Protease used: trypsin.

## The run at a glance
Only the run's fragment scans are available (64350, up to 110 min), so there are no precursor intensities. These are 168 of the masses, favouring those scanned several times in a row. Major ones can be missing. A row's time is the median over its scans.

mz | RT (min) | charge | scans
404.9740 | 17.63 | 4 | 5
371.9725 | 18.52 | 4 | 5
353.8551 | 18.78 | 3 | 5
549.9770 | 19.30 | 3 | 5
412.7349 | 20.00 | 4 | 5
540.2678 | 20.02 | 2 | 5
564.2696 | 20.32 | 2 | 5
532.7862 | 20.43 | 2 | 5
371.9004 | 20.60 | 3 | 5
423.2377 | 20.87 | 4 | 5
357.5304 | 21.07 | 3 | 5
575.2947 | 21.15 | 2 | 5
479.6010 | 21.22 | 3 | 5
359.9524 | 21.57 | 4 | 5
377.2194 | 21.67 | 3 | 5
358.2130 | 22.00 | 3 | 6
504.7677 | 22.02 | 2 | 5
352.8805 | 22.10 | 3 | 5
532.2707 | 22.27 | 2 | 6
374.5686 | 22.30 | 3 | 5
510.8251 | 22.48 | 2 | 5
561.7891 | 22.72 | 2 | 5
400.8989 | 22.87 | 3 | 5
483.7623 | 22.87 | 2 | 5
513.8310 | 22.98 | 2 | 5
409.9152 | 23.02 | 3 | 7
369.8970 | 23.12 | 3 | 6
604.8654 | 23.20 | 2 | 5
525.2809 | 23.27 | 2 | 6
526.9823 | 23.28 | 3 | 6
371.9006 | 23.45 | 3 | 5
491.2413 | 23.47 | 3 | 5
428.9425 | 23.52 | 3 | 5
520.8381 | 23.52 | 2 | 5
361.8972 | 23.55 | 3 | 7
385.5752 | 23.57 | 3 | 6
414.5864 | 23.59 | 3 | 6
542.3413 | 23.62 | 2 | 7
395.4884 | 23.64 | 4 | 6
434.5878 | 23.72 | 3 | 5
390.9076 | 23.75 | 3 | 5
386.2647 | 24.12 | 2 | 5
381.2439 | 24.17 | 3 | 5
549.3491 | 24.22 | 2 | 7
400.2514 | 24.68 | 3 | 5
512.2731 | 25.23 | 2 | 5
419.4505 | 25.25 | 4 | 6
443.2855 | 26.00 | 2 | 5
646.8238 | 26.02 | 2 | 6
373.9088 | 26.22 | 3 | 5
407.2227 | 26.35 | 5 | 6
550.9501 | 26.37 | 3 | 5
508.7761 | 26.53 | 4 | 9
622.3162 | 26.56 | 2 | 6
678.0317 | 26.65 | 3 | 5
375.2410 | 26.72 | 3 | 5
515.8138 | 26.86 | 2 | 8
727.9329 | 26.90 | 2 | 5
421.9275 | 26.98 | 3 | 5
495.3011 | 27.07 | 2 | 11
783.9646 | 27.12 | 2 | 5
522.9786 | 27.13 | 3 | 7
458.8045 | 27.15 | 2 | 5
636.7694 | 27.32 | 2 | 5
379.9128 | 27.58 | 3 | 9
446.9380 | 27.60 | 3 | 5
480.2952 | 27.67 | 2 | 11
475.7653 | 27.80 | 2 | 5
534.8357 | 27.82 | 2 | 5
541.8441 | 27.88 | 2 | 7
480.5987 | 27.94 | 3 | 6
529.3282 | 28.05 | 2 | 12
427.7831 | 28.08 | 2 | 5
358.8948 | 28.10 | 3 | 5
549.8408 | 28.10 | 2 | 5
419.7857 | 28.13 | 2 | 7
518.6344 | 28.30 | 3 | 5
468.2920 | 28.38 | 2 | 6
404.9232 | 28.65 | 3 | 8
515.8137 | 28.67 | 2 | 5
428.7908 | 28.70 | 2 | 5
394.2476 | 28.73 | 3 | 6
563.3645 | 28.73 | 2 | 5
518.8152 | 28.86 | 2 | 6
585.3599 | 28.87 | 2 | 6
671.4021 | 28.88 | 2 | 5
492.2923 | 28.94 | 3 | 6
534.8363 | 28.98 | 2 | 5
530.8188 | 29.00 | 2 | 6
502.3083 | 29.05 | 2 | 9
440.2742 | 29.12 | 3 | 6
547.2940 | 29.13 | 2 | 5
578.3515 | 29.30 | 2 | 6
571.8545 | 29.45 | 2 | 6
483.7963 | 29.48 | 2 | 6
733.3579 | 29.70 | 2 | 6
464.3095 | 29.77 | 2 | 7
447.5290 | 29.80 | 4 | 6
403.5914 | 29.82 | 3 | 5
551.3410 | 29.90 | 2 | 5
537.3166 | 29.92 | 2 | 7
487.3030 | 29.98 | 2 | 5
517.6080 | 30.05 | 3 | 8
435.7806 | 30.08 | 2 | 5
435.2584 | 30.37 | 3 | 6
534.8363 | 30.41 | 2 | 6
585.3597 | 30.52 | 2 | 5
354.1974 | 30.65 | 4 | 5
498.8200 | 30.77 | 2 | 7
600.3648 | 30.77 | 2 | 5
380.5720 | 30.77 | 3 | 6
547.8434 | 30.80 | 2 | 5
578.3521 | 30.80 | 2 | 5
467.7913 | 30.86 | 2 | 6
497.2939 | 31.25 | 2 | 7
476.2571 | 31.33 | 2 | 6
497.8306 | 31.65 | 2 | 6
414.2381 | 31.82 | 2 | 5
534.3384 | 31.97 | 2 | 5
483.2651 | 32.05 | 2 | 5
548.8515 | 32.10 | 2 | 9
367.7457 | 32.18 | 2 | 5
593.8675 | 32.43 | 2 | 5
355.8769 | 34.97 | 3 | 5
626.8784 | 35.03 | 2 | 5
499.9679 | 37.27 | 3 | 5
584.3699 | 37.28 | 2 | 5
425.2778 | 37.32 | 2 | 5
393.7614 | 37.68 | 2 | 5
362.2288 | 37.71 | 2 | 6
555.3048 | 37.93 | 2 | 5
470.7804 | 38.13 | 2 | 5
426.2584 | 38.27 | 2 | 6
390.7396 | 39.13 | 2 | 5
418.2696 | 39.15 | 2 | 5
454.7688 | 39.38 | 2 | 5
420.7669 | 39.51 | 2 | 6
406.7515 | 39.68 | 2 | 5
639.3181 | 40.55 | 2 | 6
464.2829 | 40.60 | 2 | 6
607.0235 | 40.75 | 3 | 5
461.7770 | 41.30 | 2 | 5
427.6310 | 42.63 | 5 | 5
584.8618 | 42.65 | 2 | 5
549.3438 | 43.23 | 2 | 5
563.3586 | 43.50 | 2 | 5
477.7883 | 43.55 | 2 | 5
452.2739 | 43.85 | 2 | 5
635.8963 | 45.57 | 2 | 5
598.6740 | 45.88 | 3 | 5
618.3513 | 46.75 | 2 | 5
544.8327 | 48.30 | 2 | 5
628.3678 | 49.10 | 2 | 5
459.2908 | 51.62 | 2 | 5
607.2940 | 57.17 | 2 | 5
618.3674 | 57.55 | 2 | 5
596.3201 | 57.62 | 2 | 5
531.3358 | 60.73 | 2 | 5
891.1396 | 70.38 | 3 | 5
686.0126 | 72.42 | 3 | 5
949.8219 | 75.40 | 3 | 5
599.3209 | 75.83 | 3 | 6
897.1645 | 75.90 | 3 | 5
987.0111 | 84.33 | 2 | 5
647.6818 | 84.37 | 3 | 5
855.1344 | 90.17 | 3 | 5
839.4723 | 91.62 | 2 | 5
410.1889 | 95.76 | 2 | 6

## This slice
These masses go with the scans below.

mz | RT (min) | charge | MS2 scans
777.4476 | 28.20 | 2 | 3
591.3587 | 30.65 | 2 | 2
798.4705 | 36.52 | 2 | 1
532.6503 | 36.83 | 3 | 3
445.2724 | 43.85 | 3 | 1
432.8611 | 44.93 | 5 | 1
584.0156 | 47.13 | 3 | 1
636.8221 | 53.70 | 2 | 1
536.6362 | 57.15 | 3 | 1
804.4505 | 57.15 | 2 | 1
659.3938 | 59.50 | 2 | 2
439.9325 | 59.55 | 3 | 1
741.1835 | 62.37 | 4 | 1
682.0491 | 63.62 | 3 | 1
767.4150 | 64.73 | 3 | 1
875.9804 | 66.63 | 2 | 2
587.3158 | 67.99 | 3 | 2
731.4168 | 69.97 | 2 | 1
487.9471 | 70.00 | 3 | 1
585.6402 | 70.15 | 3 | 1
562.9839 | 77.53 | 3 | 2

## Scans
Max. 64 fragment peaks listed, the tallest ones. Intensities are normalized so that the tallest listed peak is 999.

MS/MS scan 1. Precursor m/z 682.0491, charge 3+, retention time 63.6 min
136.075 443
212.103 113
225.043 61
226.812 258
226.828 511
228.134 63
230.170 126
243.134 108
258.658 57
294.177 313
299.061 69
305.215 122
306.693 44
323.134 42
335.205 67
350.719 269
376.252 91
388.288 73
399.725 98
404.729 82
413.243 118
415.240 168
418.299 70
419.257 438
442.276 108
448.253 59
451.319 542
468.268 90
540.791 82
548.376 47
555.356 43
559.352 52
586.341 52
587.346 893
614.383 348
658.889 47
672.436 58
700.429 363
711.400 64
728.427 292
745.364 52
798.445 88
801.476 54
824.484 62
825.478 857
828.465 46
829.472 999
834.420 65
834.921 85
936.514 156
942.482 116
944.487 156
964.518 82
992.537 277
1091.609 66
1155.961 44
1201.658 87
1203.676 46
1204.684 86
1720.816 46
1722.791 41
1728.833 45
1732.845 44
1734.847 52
Peak identities:
451.319: y1
614.383: y2
728.427: y3
825.478: y4
413.243: y4^2+
419.257: b1
587.346: b3
700.429: b4
829.472: b5
992.537: b6
1091.609: b7
711.400: y3-NH3
404.729: y4-NH3^2+
936.514: y5-NH3
1201.658: b8-H2O
559.352: a3
672.436: a4
801.476: a5
212.103: internal PN
228.134: internal VQ
243.134: internal IE
136.075: immonium Y
305.215: cleaved tag
Peptide: (tmtpro)-NPAIEYVQPNYK(tmtpro)
Reliability: confident
Other candidates: -

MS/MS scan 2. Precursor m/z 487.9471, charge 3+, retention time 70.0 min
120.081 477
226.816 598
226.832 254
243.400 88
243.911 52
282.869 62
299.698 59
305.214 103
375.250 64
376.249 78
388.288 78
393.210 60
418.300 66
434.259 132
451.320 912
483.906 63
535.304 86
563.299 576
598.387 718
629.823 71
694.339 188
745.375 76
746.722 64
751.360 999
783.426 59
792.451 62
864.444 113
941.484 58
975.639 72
Peak identities:
451.320: y1
598.387: y2
299.698: y2^2+
434.259: b1
563.299: b2
694.339: b3
751.360: b4
864.444: b5
535.304: a2
120.081: immonium F
305.214: cleaved tag
Peptide: (tmtpro)-EEMGIFK(tmtpro)
Reliability: confident
Other candidates: -

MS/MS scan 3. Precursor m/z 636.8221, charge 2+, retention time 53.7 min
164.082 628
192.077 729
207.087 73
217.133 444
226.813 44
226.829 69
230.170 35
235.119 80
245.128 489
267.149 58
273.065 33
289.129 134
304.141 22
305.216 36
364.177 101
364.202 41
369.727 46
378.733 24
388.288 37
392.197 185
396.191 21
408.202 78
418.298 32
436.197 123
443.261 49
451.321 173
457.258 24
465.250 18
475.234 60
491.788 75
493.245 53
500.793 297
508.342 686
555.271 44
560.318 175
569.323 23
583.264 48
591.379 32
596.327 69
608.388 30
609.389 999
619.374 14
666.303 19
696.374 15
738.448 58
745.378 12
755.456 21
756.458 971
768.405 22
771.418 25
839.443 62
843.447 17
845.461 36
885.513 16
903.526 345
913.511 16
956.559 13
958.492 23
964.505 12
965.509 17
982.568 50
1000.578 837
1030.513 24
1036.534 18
Peak identities: none made
Peptide: none found

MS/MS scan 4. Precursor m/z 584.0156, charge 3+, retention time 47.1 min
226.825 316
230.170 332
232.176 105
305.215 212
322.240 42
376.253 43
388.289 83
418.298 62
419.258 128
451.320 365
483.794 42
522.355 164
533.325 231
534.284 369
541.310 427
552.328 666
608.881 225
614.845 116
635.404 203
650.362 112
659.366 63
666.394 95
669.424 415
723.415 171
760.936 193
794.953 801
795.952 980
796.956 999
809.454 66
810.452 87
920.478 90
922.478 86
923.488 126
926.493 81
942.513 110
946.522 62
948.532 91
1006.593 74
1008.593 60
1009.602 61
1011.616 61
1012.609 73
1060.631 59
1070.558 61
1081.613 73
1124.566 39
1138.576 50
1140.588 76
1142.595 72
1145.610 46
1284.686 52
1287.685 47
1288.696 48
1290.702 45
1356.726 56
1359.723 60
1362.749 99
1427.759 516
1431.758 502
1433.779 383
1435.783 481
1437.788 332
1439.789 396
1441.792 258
Peak identities:
451.320: y1
522.355: y2
669.424: y3
608.881: y5^2+
666.394: y6^2+
419.258: b1
534.284: b2
483.794: b3^2+
1081.613: b4
541.310: b4^2+
614.845: b5^2+
650.362: b6^2+
305.215: cleaved tag
Peptide: (tmtpro)-NDK(tmtpro)DFAK(tmtpro)
Reliability: confident
Other candidates: -

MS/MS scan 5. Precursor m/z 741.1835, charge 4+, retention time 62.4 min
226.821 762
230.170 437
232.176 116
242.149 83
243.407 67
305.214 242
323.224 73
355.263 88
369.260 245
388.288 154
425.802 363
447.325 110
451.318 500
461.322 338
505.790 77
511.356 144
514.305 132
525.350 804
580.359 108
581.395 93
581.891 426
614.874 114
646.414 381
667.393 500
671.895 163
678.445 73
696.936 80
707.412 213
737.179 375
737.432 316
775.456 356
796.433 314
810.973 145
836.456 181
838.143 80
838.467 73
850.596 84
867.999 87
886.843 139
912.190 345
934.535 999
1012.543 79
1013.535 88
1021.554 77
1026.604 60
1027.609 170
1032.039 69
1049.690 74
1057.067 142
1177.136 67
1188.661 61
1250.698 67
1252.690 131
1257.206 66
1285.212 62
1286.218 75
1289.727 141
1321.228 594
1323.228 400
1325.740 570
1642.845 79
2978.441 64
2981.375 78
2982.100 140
Peak identities: none made
Peptide: none found

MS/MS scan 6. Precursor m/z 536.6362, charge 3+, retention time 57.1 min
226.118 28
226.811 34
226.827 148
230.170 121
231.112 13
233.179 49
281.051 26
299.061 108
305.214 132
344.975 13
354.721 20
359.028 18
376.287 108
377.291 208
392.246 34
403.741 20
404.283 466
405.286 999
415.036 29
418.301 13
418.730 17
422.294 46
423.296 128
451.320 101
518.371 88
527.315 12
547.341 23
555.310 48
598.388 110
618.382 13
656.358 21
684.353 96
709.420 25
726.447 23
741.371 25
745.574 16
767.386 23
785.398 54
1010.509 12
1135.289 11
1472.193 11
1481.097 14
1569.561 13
Peak identities:
451.320: y1
598.388: y2
726.447: y3
392.246: b1
555.310: b2
684.353: b3
785.398: b4
1010.509: b6
709.420: y3-NH3
403.741: y4-NH3^2+
767.386: b4-H2O
527.315: a2
656.358: a3
305.214: cleaved tag
Peptide: (tmtpro)-SYETPQFK(tmtpro)
Reliability: confident
Other candidates: -

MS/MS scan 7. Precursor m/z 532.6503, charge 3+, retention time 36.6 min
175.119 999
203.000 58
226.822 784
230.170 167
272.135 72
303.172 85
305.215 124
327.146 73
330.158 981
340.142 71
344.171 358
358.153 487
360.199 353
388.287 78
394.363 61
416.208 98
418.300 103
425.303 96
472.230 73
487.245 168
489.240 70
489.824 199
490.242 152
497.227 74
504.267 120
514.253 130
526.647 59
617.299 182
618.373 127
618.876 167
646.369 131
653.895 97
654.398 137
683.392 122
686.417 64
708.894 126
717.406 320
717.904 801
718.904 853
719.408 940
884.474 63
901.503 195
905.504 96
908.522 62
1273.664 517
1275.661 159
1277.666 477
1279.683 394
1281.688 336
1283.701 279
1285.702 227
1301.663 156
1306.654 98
Peak identities:
175.119: y1
360.199: y3
489.240: y4
617.299: y5
418.300: b1
618.876: b5^2+
654.398: b6^2+
272.135: y2-NH3
526.647: precursor-H2O^3+
305.215: cleaved tag
Peptide: (tmtpro)-LK(tmtpro)EQEANR
Reliability: confident
Other candidates: -

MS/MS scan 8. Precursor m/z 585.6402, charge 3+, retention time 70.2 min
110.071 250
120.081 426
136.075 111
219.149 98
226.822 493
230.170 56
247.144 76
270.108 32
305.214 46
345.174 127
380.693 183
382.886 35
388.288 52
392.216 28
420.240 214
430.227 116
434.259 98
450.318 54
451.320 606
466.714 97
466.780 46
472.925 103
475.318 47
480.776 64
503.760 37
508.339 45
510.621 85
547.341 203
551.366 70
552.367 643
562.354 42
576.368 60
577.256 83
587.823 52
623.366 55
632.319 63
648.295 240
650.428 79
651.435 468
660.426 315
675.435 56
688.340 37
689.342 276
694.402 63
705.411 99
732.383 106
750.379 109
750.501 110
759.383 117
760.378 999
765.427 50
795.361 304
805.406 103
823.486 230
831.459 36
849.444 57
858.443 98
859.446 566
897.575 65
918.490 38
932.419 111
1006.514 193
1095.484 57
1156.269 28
Peak identities:
577.256: y5
648.295: y6
795.361: y7
932.419: y8
466.714: y8^2+
1095.484: y9
434.259: b1
547.341: b2
660.426: b3
823.486: b4
480.776: b5^2+
110.071: immonium H
120.081: immonium F
136.075: immonium Y
305.214: cleaved tag
Peptide: (tmtpro)-ELLYHFASEADR
Reliability: confident
Other candidates: -

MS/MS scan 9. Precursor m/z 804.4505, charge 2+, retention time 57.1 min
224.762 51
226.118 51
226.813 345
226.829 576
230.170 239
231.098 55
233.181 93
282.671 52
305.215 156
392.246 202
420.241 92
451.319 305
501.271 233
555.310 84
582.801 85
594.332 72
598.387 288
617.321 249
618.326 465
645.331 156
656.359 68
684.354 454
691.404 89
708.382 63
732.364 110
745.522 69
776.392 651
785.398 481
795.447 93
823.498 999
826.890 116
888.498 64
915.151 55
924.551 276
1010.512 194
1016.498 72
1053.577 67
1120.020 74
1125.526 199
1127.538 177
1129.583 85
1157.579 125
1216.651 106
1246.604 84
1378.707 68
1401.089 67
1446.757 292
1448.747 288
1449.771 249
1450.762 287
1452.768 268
Same neutral mass as scan 6, in a different charge state and at about the same time. The peaks in common include that scan's b1, b2, b3, b4, b6, y1 and y2.
Peak identities:
451.319: y1
598.387: y2
823.498: y4
924.551: y5
1216.651: y7
392.246: b1
555.310: b2
684.354: b3
785.398: b4
1010.512: b6
1157.579: b7
656.359: a3
1129.583: a7
795.447: precursor-H2O^2+
305.215: cleaved tag
Peptide: (tmtpro)-SYETPQFK(tmtpro)
Reliability: confident
Other candidates: -

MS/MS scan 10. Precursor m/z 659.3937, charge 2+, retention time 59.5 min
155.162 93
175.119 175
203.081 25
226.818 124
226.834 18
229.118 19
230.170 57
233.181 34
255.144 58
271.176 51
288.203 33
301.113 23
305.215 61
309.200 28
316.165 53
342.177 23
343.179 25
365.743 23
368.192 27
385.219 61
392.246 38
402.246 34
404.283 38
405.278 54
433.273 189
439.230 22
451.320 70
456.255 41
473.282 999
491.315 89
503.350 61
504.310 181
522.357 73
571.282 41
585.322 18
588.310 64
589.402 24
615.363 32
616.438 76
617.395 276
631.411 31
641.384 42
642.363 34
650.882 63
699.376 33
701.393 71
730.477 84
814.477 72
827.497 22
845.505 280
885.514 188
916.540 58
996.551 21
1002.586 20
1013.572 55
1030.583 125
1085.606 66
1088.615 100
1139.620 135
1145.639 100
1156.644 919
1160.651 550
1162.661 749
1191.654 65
Peak identities:
175.119: y1
288.203: y2
402.246: y3
473.282: y4
588.310: y5
701.393: y6
814.477: y7
885.514: y8
433.273: b1
504.310: b2
617.395: b3
730.477: b4
845.505: b5
916.540: b6
1030.583: b7
271.176: y2-NH3
385.219: y3-NH3
456.255: y4-NH3
571.282: y5-NH3
827.497: b5-H2O
405.278: a1
589.402: a3
1002.586: a7
650.882: precursor-NH3^2+
229.118: internal ID
301.113: internal DAN
305.215: cleaved tag
Peptide: (tmtpro)-QALIDANLR
Reliability: confident
Other candidates: -

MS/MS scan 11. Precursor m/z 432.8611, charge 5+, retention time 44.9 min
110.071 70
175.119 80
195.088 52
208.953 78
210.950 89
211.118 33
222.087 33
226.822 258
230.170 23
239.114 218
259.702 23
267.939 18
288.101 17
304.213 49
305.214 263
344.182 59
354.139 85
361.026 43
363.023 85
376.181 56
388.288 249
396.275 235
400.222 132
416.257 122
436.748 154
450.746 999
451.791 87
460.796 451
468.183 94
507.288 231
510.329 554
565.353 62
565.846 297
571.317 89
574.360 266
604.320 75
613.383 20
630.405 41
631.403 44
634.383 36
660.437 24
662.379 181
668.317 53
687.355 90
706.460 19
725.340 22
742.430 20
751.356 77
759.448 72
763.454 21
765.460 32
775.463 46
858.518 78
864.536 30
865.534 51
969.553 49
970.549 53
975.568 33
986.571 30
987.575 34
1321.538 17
Peak identities:
175.119: y1
304.213: y2^2+
396.275: y4^2+
460.796: y5^2+
510.329: y6^2+
574.360: y7^2+
239.114: b2
354.139: b3
468.183: b4
450.746: b5^2+
507.288: b6^2+
571.317: b7^2+
451.791: y5-H2O^2+
565.353: y7-H2O^2+
565.846: y7-NH3^2+
211.118: a2
660.437: internal NK(tmtpro)L
662.379: internal DNK(tmtpro)
775.463: internal DNK(tmtpro)L
110.071: immonium H
305.214: cleaved tag
Peptide: THDNK(tmtpro)LQVEAIK(tmtpro)R
Reliability: confident
Other candidates: -

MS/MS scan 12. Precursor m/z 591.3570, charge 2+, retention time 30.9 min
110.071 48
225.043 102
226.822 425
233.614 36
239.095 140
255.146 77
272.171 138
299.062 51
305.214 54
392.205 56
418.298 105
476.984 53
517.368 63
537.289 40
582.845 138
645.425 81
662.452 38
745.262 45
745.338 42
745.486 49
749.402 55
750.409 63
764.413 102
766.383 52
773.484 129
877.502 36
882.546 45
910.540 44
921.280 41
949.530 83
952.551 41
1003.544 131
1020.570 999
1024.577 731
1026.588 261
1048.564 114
Peak identities:
272.171: y2
537.289: y4
764.413: y6
418.298: b1
517.368: b2
645.425: b3
773.484: b4
910.540: b5
255.146: y2-NH3
392.205: y3-NH3
745.486: a4
882.546: a5
582.845: precursor-NH3^2+
110.071: immonium H
305.214: cleaved tag
Peptide: (tmtpro)-LVQQHPR
Reliability: confident
Other candidates: -

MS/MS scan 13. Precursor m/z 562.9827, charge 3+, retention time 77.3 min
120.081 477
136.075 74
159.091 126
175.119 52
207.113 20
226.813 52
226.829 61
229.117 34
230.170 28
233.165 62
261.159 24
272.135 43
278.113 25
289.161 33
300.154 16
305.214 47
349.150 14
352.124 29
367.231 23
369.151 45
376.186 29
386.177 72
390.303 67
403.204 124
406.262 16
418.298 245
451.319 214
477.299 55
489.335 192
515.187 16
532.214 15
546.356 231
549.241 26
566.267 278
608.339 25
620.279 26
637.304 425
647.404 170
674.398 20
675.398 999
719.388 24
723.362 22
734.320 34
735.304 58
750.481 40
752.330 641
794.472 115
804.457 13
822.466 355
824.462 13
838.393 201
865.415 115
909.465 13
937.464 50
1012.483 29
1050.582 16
Peak identities:
451.319: y1
750.481: y3
406.262: b1
477.299: b2
608.339: b3
723.362: b4
838.393: b5
937.464: b6
367.231: y3-NH3^2+
909.465: a6
159.091: immonium W
305.214: cleaved tag
Peptide: (tmtpro)-TAMDDVWLK(tmtpro)
Reliability: probable
Other candidates: -
Likely also present: (tmtpro)-LAGEFLDAYNNR (3+), giving y1 175.119, y2 289.161, y3 403.204, b2 489.335, b3 546.356, y4 566.267, y5 637.304, b4 675.398, y6 752.330, b5 822.466, y7 865.415, y8 1012.483, b7 1050.582

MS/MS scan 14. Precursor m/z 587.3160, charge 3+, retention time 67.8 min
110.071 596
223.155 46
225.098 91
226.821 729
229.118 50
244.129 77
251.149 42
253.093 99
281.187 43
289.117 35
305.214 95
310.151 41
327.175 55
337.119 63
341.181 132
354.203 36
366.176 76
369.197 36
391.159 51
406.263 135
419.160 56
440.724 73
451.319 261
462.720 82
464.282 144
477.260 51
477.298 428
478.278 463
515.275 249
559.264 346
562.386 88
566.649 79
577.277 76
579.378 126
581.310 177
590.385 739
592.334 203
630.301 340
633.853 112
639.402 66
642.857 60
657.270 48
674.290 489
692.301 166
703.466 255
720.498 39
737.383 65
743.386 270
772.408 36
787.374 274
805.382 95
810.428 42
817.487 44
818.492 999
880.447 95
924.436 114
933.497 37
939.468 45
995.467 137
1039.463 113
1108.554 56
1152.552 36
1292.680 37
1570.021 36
Peak identities: none made
Peptide: no reliable match

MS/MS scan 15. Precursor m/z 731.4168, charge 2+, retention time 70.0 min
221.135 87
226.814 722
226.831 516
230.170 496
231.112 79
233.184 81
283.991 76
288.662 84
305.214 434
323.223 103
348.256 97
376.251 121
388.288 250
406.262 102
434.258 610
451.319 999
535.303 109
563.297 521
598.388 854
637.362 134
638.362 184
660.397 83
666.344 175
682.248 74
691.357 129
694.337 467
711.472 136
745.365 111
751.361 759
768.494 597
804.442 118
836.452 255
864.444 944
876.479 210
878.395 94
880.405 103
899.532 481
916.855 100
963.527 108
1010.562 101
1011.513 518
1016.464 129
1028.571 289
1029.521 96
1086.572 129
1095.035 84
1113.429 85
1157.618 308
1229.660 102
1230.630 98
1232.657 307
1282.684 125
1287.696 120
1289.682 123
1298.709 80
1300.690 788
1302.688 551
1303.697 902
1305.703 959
Same neutral mass as scan 2, at another charge and at about the same time. Recurring here: that scan's b1, b2, b3, b4, b5, y1 and y2.
Peak identities:
451.319: y1
598.388: y2
711.472: y3
768.494: y4
899.532: y5
1028.571: y6
434.258: b1
563.297: b2
694.337: b3
751.361: b4
864.444: b5
1011.513: b6
1010.562: y6-H2O
406.262: a1
535.303: a2
666.344: a3
836.452: a5
305.214: cleaved tag
Peptide: (tmtpro)-EEMGIFK(tmtpro)
Reliability: confident
Other candidates: -

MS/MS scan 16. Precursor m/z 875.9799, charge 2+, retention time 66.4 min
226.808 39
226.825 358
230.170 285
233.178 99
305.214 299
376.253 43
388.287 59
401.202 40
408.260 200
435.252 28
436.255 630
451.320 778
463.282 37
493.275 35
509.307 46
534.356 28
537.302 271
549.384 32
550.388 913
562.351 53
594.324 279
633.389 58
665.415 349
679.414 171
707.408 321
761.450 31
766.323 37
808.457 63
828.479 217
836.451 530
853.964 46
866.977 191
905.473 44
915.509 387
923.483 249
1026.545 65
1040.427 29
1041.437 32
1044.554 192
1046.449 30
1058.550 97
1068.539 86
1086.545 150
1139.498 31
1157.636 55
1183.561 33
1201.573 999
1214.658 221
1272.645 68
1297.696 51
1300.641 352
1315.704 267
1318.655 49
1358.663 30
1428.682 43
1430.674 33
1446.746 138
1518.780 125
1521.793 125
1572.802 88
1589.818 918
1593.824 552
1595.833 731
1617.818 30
Peak identities:
451.320: y1
550.388: y2
665.415: y3
828.479: y4
915.509: y5
1044.554: y6
1157.636: y7
1214.658: y8
1315.704: y9
436.255: b1
537.302: b2
594.324: b3
707.408: b4
836.451: b5
923.483: b6
1086.545: b7
1201.573: b8
1300.641: b9
1026.545: y6-H2O
1297.696: y9-H2O
905.473: b6-H2O
1068.539: b7-H2O
1183.561: b8-H2O
408.260: a1
509.307: a2
679.414: a4
808.457: a5
1058.550: a7
1272.645: a9
866.977: precursor-H2O^2+
401.202: internal TGLE
305.214: cleaved tag
Peptide: (tmtpro)-MTGLESYDVK(tmtpro)
Reliability: confident
Other candidates: -

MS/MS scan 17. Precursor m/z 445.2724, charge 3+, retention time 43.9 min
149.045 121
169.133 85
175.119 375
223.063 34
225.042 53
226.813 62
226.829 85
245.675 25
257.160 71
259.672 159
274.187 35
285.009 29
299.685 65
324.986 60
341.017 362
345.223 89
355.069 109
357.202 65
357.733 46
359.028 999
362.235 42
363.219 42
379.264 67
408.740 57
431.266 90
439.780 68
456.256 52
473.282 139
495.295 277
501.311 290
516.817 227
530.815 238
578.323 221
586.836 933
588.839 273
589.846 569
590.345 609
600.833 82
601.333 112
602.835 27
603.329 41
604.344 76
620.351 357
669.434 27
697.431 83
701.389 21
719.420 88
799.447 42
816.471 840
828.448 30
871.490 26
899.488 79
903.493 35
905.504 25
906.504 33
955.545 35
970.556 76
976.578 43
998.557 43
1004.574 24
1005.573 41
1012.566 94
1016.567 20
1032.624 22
Peak identities:
175.119: y1
274.187: y2
345.223: y3
473.282: y4
620.351: y5
719.420: y6
816.471: y7
408.740: y7^2+
362.235: b1
259.672: b2^2+
357.733: b4^2+
431.266: b5^2+
495.295: b6^2+
530.815: b7^2+
257.160: y2-NH3
456.256: y4-NH3
603.329: y5-NH3
799.447: y7-NH3
955.545: y8-NH3
501.311: b2-NH3
299.685: b3-NH3^2+
697.431: b4-NH3
Peptide: (tmtpro)-GRPVFQAVR
Reliability: confident
Other candidates: -

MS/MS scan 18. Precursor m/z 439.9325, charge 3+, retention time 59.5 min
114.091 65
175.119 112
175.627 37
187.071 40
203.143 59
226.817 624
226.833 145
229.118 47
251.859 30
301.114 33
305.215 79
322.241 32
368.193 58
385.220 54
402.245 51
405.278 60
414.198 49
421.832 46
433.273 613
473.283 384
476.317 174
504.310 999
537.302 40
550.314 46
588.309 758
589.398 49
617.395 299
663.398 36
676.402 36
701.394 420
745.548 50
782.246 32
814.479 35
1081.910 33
Same neutral mass as scan 10, at another charge and at about the same time. Shared peaks include that scan's b2, b3, y1, y3, y4, y5, y6 and y7.
Peak identities:
175.119: y1
402.245: y3
473.283: y4
588.309: y5
701.394: y6
814.479: y7
433.273: b1
504.310: b2
617.395: b3
385.220: y3-NH3
405.278: a1
476.317: a2
589.398: a3
187.071: internal DA
229.118: internal ID
301.114: internal DAN
414.198: internal IDAN
305.215: cleaved tag
Peptide: (tmtpro)-QALIDANLR
Reliability: confident
Other candidates: -

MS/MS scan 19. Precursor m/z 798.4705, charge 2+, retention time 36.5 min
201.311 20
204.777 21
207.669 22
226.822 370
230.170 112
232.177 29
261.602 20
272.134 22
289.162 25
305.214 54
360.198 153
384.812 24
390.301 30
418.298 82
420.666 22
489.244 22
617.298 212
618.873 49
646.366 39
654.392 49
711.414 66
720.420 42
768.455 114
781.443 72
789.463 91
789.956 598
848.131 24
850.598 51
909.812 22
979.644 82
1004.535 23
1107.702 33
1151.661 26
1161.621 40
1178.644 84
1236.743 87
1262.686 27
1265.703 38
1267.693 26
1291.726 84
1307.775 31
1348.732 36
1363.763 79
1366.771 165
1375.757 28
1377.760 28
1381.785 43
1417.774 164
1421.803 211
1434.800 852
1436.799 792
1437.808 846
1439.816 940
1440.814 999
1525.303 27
The same neutral mass as scan 7, at another charge and at about the same time. Recurring here: that scan's b1, b5^2+, b6^2+, y3, y4 and y5.
Peak identities:
289.162: y2
360.198: y3
489.244: y4
617.298: y5
1178.644: y7
418.298: b1
850.598: b2
979.644: b3
1107.702: b4
1236.743: b5
618.873: b5^2+
1307.775: b6
654.392: b6^2+
711.414: b7^2+
272.134: y2-NH3
1161.621: y7-NH3
390.301: a1
789.463: precursor-H2O^2+
789.956: precursor-NH3^2+
305.214: cleaved tag
Peptide: (tmtpro)-LK(tmtpro)EQEANR
Reliability: confident
Other candidates: -

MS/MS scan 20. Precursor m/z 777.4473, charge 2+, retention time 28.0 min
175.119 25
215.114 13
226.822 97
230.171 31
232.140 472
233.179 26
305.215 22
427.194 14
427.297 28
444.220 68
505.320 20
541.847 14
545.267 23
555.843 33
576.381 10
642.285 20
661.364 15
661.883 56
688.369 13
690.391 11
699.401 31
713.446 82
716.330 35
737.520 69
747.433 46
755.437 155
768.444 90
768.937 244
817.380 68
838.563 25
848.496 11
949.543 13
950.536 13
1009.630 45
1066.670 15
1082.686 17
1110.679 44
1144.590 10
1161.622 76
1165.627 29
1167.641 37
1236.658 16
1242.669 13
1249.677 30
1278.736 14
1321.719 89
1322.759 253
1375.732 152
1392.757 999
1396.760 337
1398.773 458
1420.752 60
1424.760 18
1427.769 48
Peak identities:
175.119: y1
232.140: y2
444.220: y4
545.267: y5
716.330: y7
817.380: y8
737.520: b1
838.563: b2
1009.630: b4
505.320: b4^2+
1110.679: b5
555.843: b5^2+
1322.759: b7
661.883: b7^2+
690.391: b8^2+
215.114: y2-NH3
427.194: y4-NH3
642.285: y6-NH3
1082.686: a5
768.444: precursor-H2O^2+
768.937: precursor-NH3^2+
305.215: cleaved tag
Peptide: (tmtpro)-K(tmtpro)TGNTPDGR
Reliability: confident
Other candidates: -

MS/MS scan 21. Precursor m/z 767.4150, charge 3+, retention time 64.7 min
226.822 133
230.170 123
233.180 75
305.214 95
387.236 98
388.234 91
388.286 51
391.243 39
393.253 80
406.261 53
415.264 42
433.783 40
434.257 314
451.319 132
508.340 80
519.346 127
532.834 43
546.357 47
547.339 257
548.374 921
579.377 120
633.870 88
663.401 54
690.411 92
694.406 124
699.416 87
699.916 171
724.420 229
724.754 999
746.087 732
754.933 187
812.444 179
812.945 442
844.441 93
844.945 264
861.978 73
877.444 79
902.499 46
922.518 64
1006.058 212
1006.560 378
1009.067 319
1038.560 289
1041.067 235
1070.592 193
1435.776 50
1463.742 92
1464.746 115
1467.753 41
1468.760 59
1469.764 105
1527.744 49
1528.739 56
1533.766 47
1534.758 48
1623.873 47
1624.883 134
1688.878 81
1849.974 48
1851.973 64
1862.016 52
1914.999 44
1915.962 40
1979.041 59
Peak identities:
451.319: y1
508.340: y2
694.406: y4
877.444: y12^2+
547.339: b2
388.234: y5-H2O^2+
519.346: a2
305.214: cleaved tag
Peptide: (tmtpro)-IEWRDGWPYVEGGK(tmtpro)
Reliability: possible
Other candidates: -

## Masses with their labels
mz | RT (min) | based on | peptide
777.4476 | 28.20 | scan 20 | (tmtpro)-K(tmtpro)TGNTPDGR
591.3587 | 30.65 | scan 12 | (tmtpro)-LVQQHPR
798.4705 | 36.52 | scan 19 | (tmtpro)-LK(tmtpro)EQEANR
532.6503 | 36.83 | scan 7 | (tmtpro)-LK(tmtpro)EQEANR
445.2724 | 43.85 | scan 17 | (tmtpro)-GRPVFQAVR
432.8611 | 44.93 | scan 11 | THDNK(tmtpro)LQVEAIK(tmtpro)R
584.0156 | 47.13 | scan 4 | (tmtpro)-NDK(tmtpro)DFAK(tmtpro)
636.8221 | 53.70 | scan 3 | not assigned
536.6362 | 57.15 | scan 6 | (tmtpro)-SYETPQFK(tmtpro)
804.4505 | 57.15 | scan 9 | (tmtpro)-SYETPQFK(tmtpro)
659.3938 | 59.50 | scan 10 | (tmtpro)-QALIDANLR
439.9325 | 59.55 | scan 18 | (tmtpro)-QALIDANLR
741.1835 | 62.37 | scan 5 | not assigned
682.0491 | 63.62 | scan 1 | (tmtpro)-NPAIEYVQPNYK(tmtpro)
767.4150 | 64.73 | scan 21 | (tmtpro)-IEWRDGWPYVEGGK(tmtpro) (uncertain)
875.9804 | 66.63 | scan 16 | (tmtpro)-MTGLESYDVK(tmtpro)
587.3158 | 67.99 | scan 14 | not assigned
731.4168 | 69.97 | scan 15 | (tmtpro)-EEMGIFK(tmtpro)
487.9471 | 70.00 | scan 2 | (tmtpro)-EEMGIFK(tmtpro)
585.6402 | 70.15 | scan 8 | (tmtpro)-ELLYHFASEADR
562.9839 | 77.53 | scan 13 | (tmtpro)-TAMDDVWLK(tmtpro)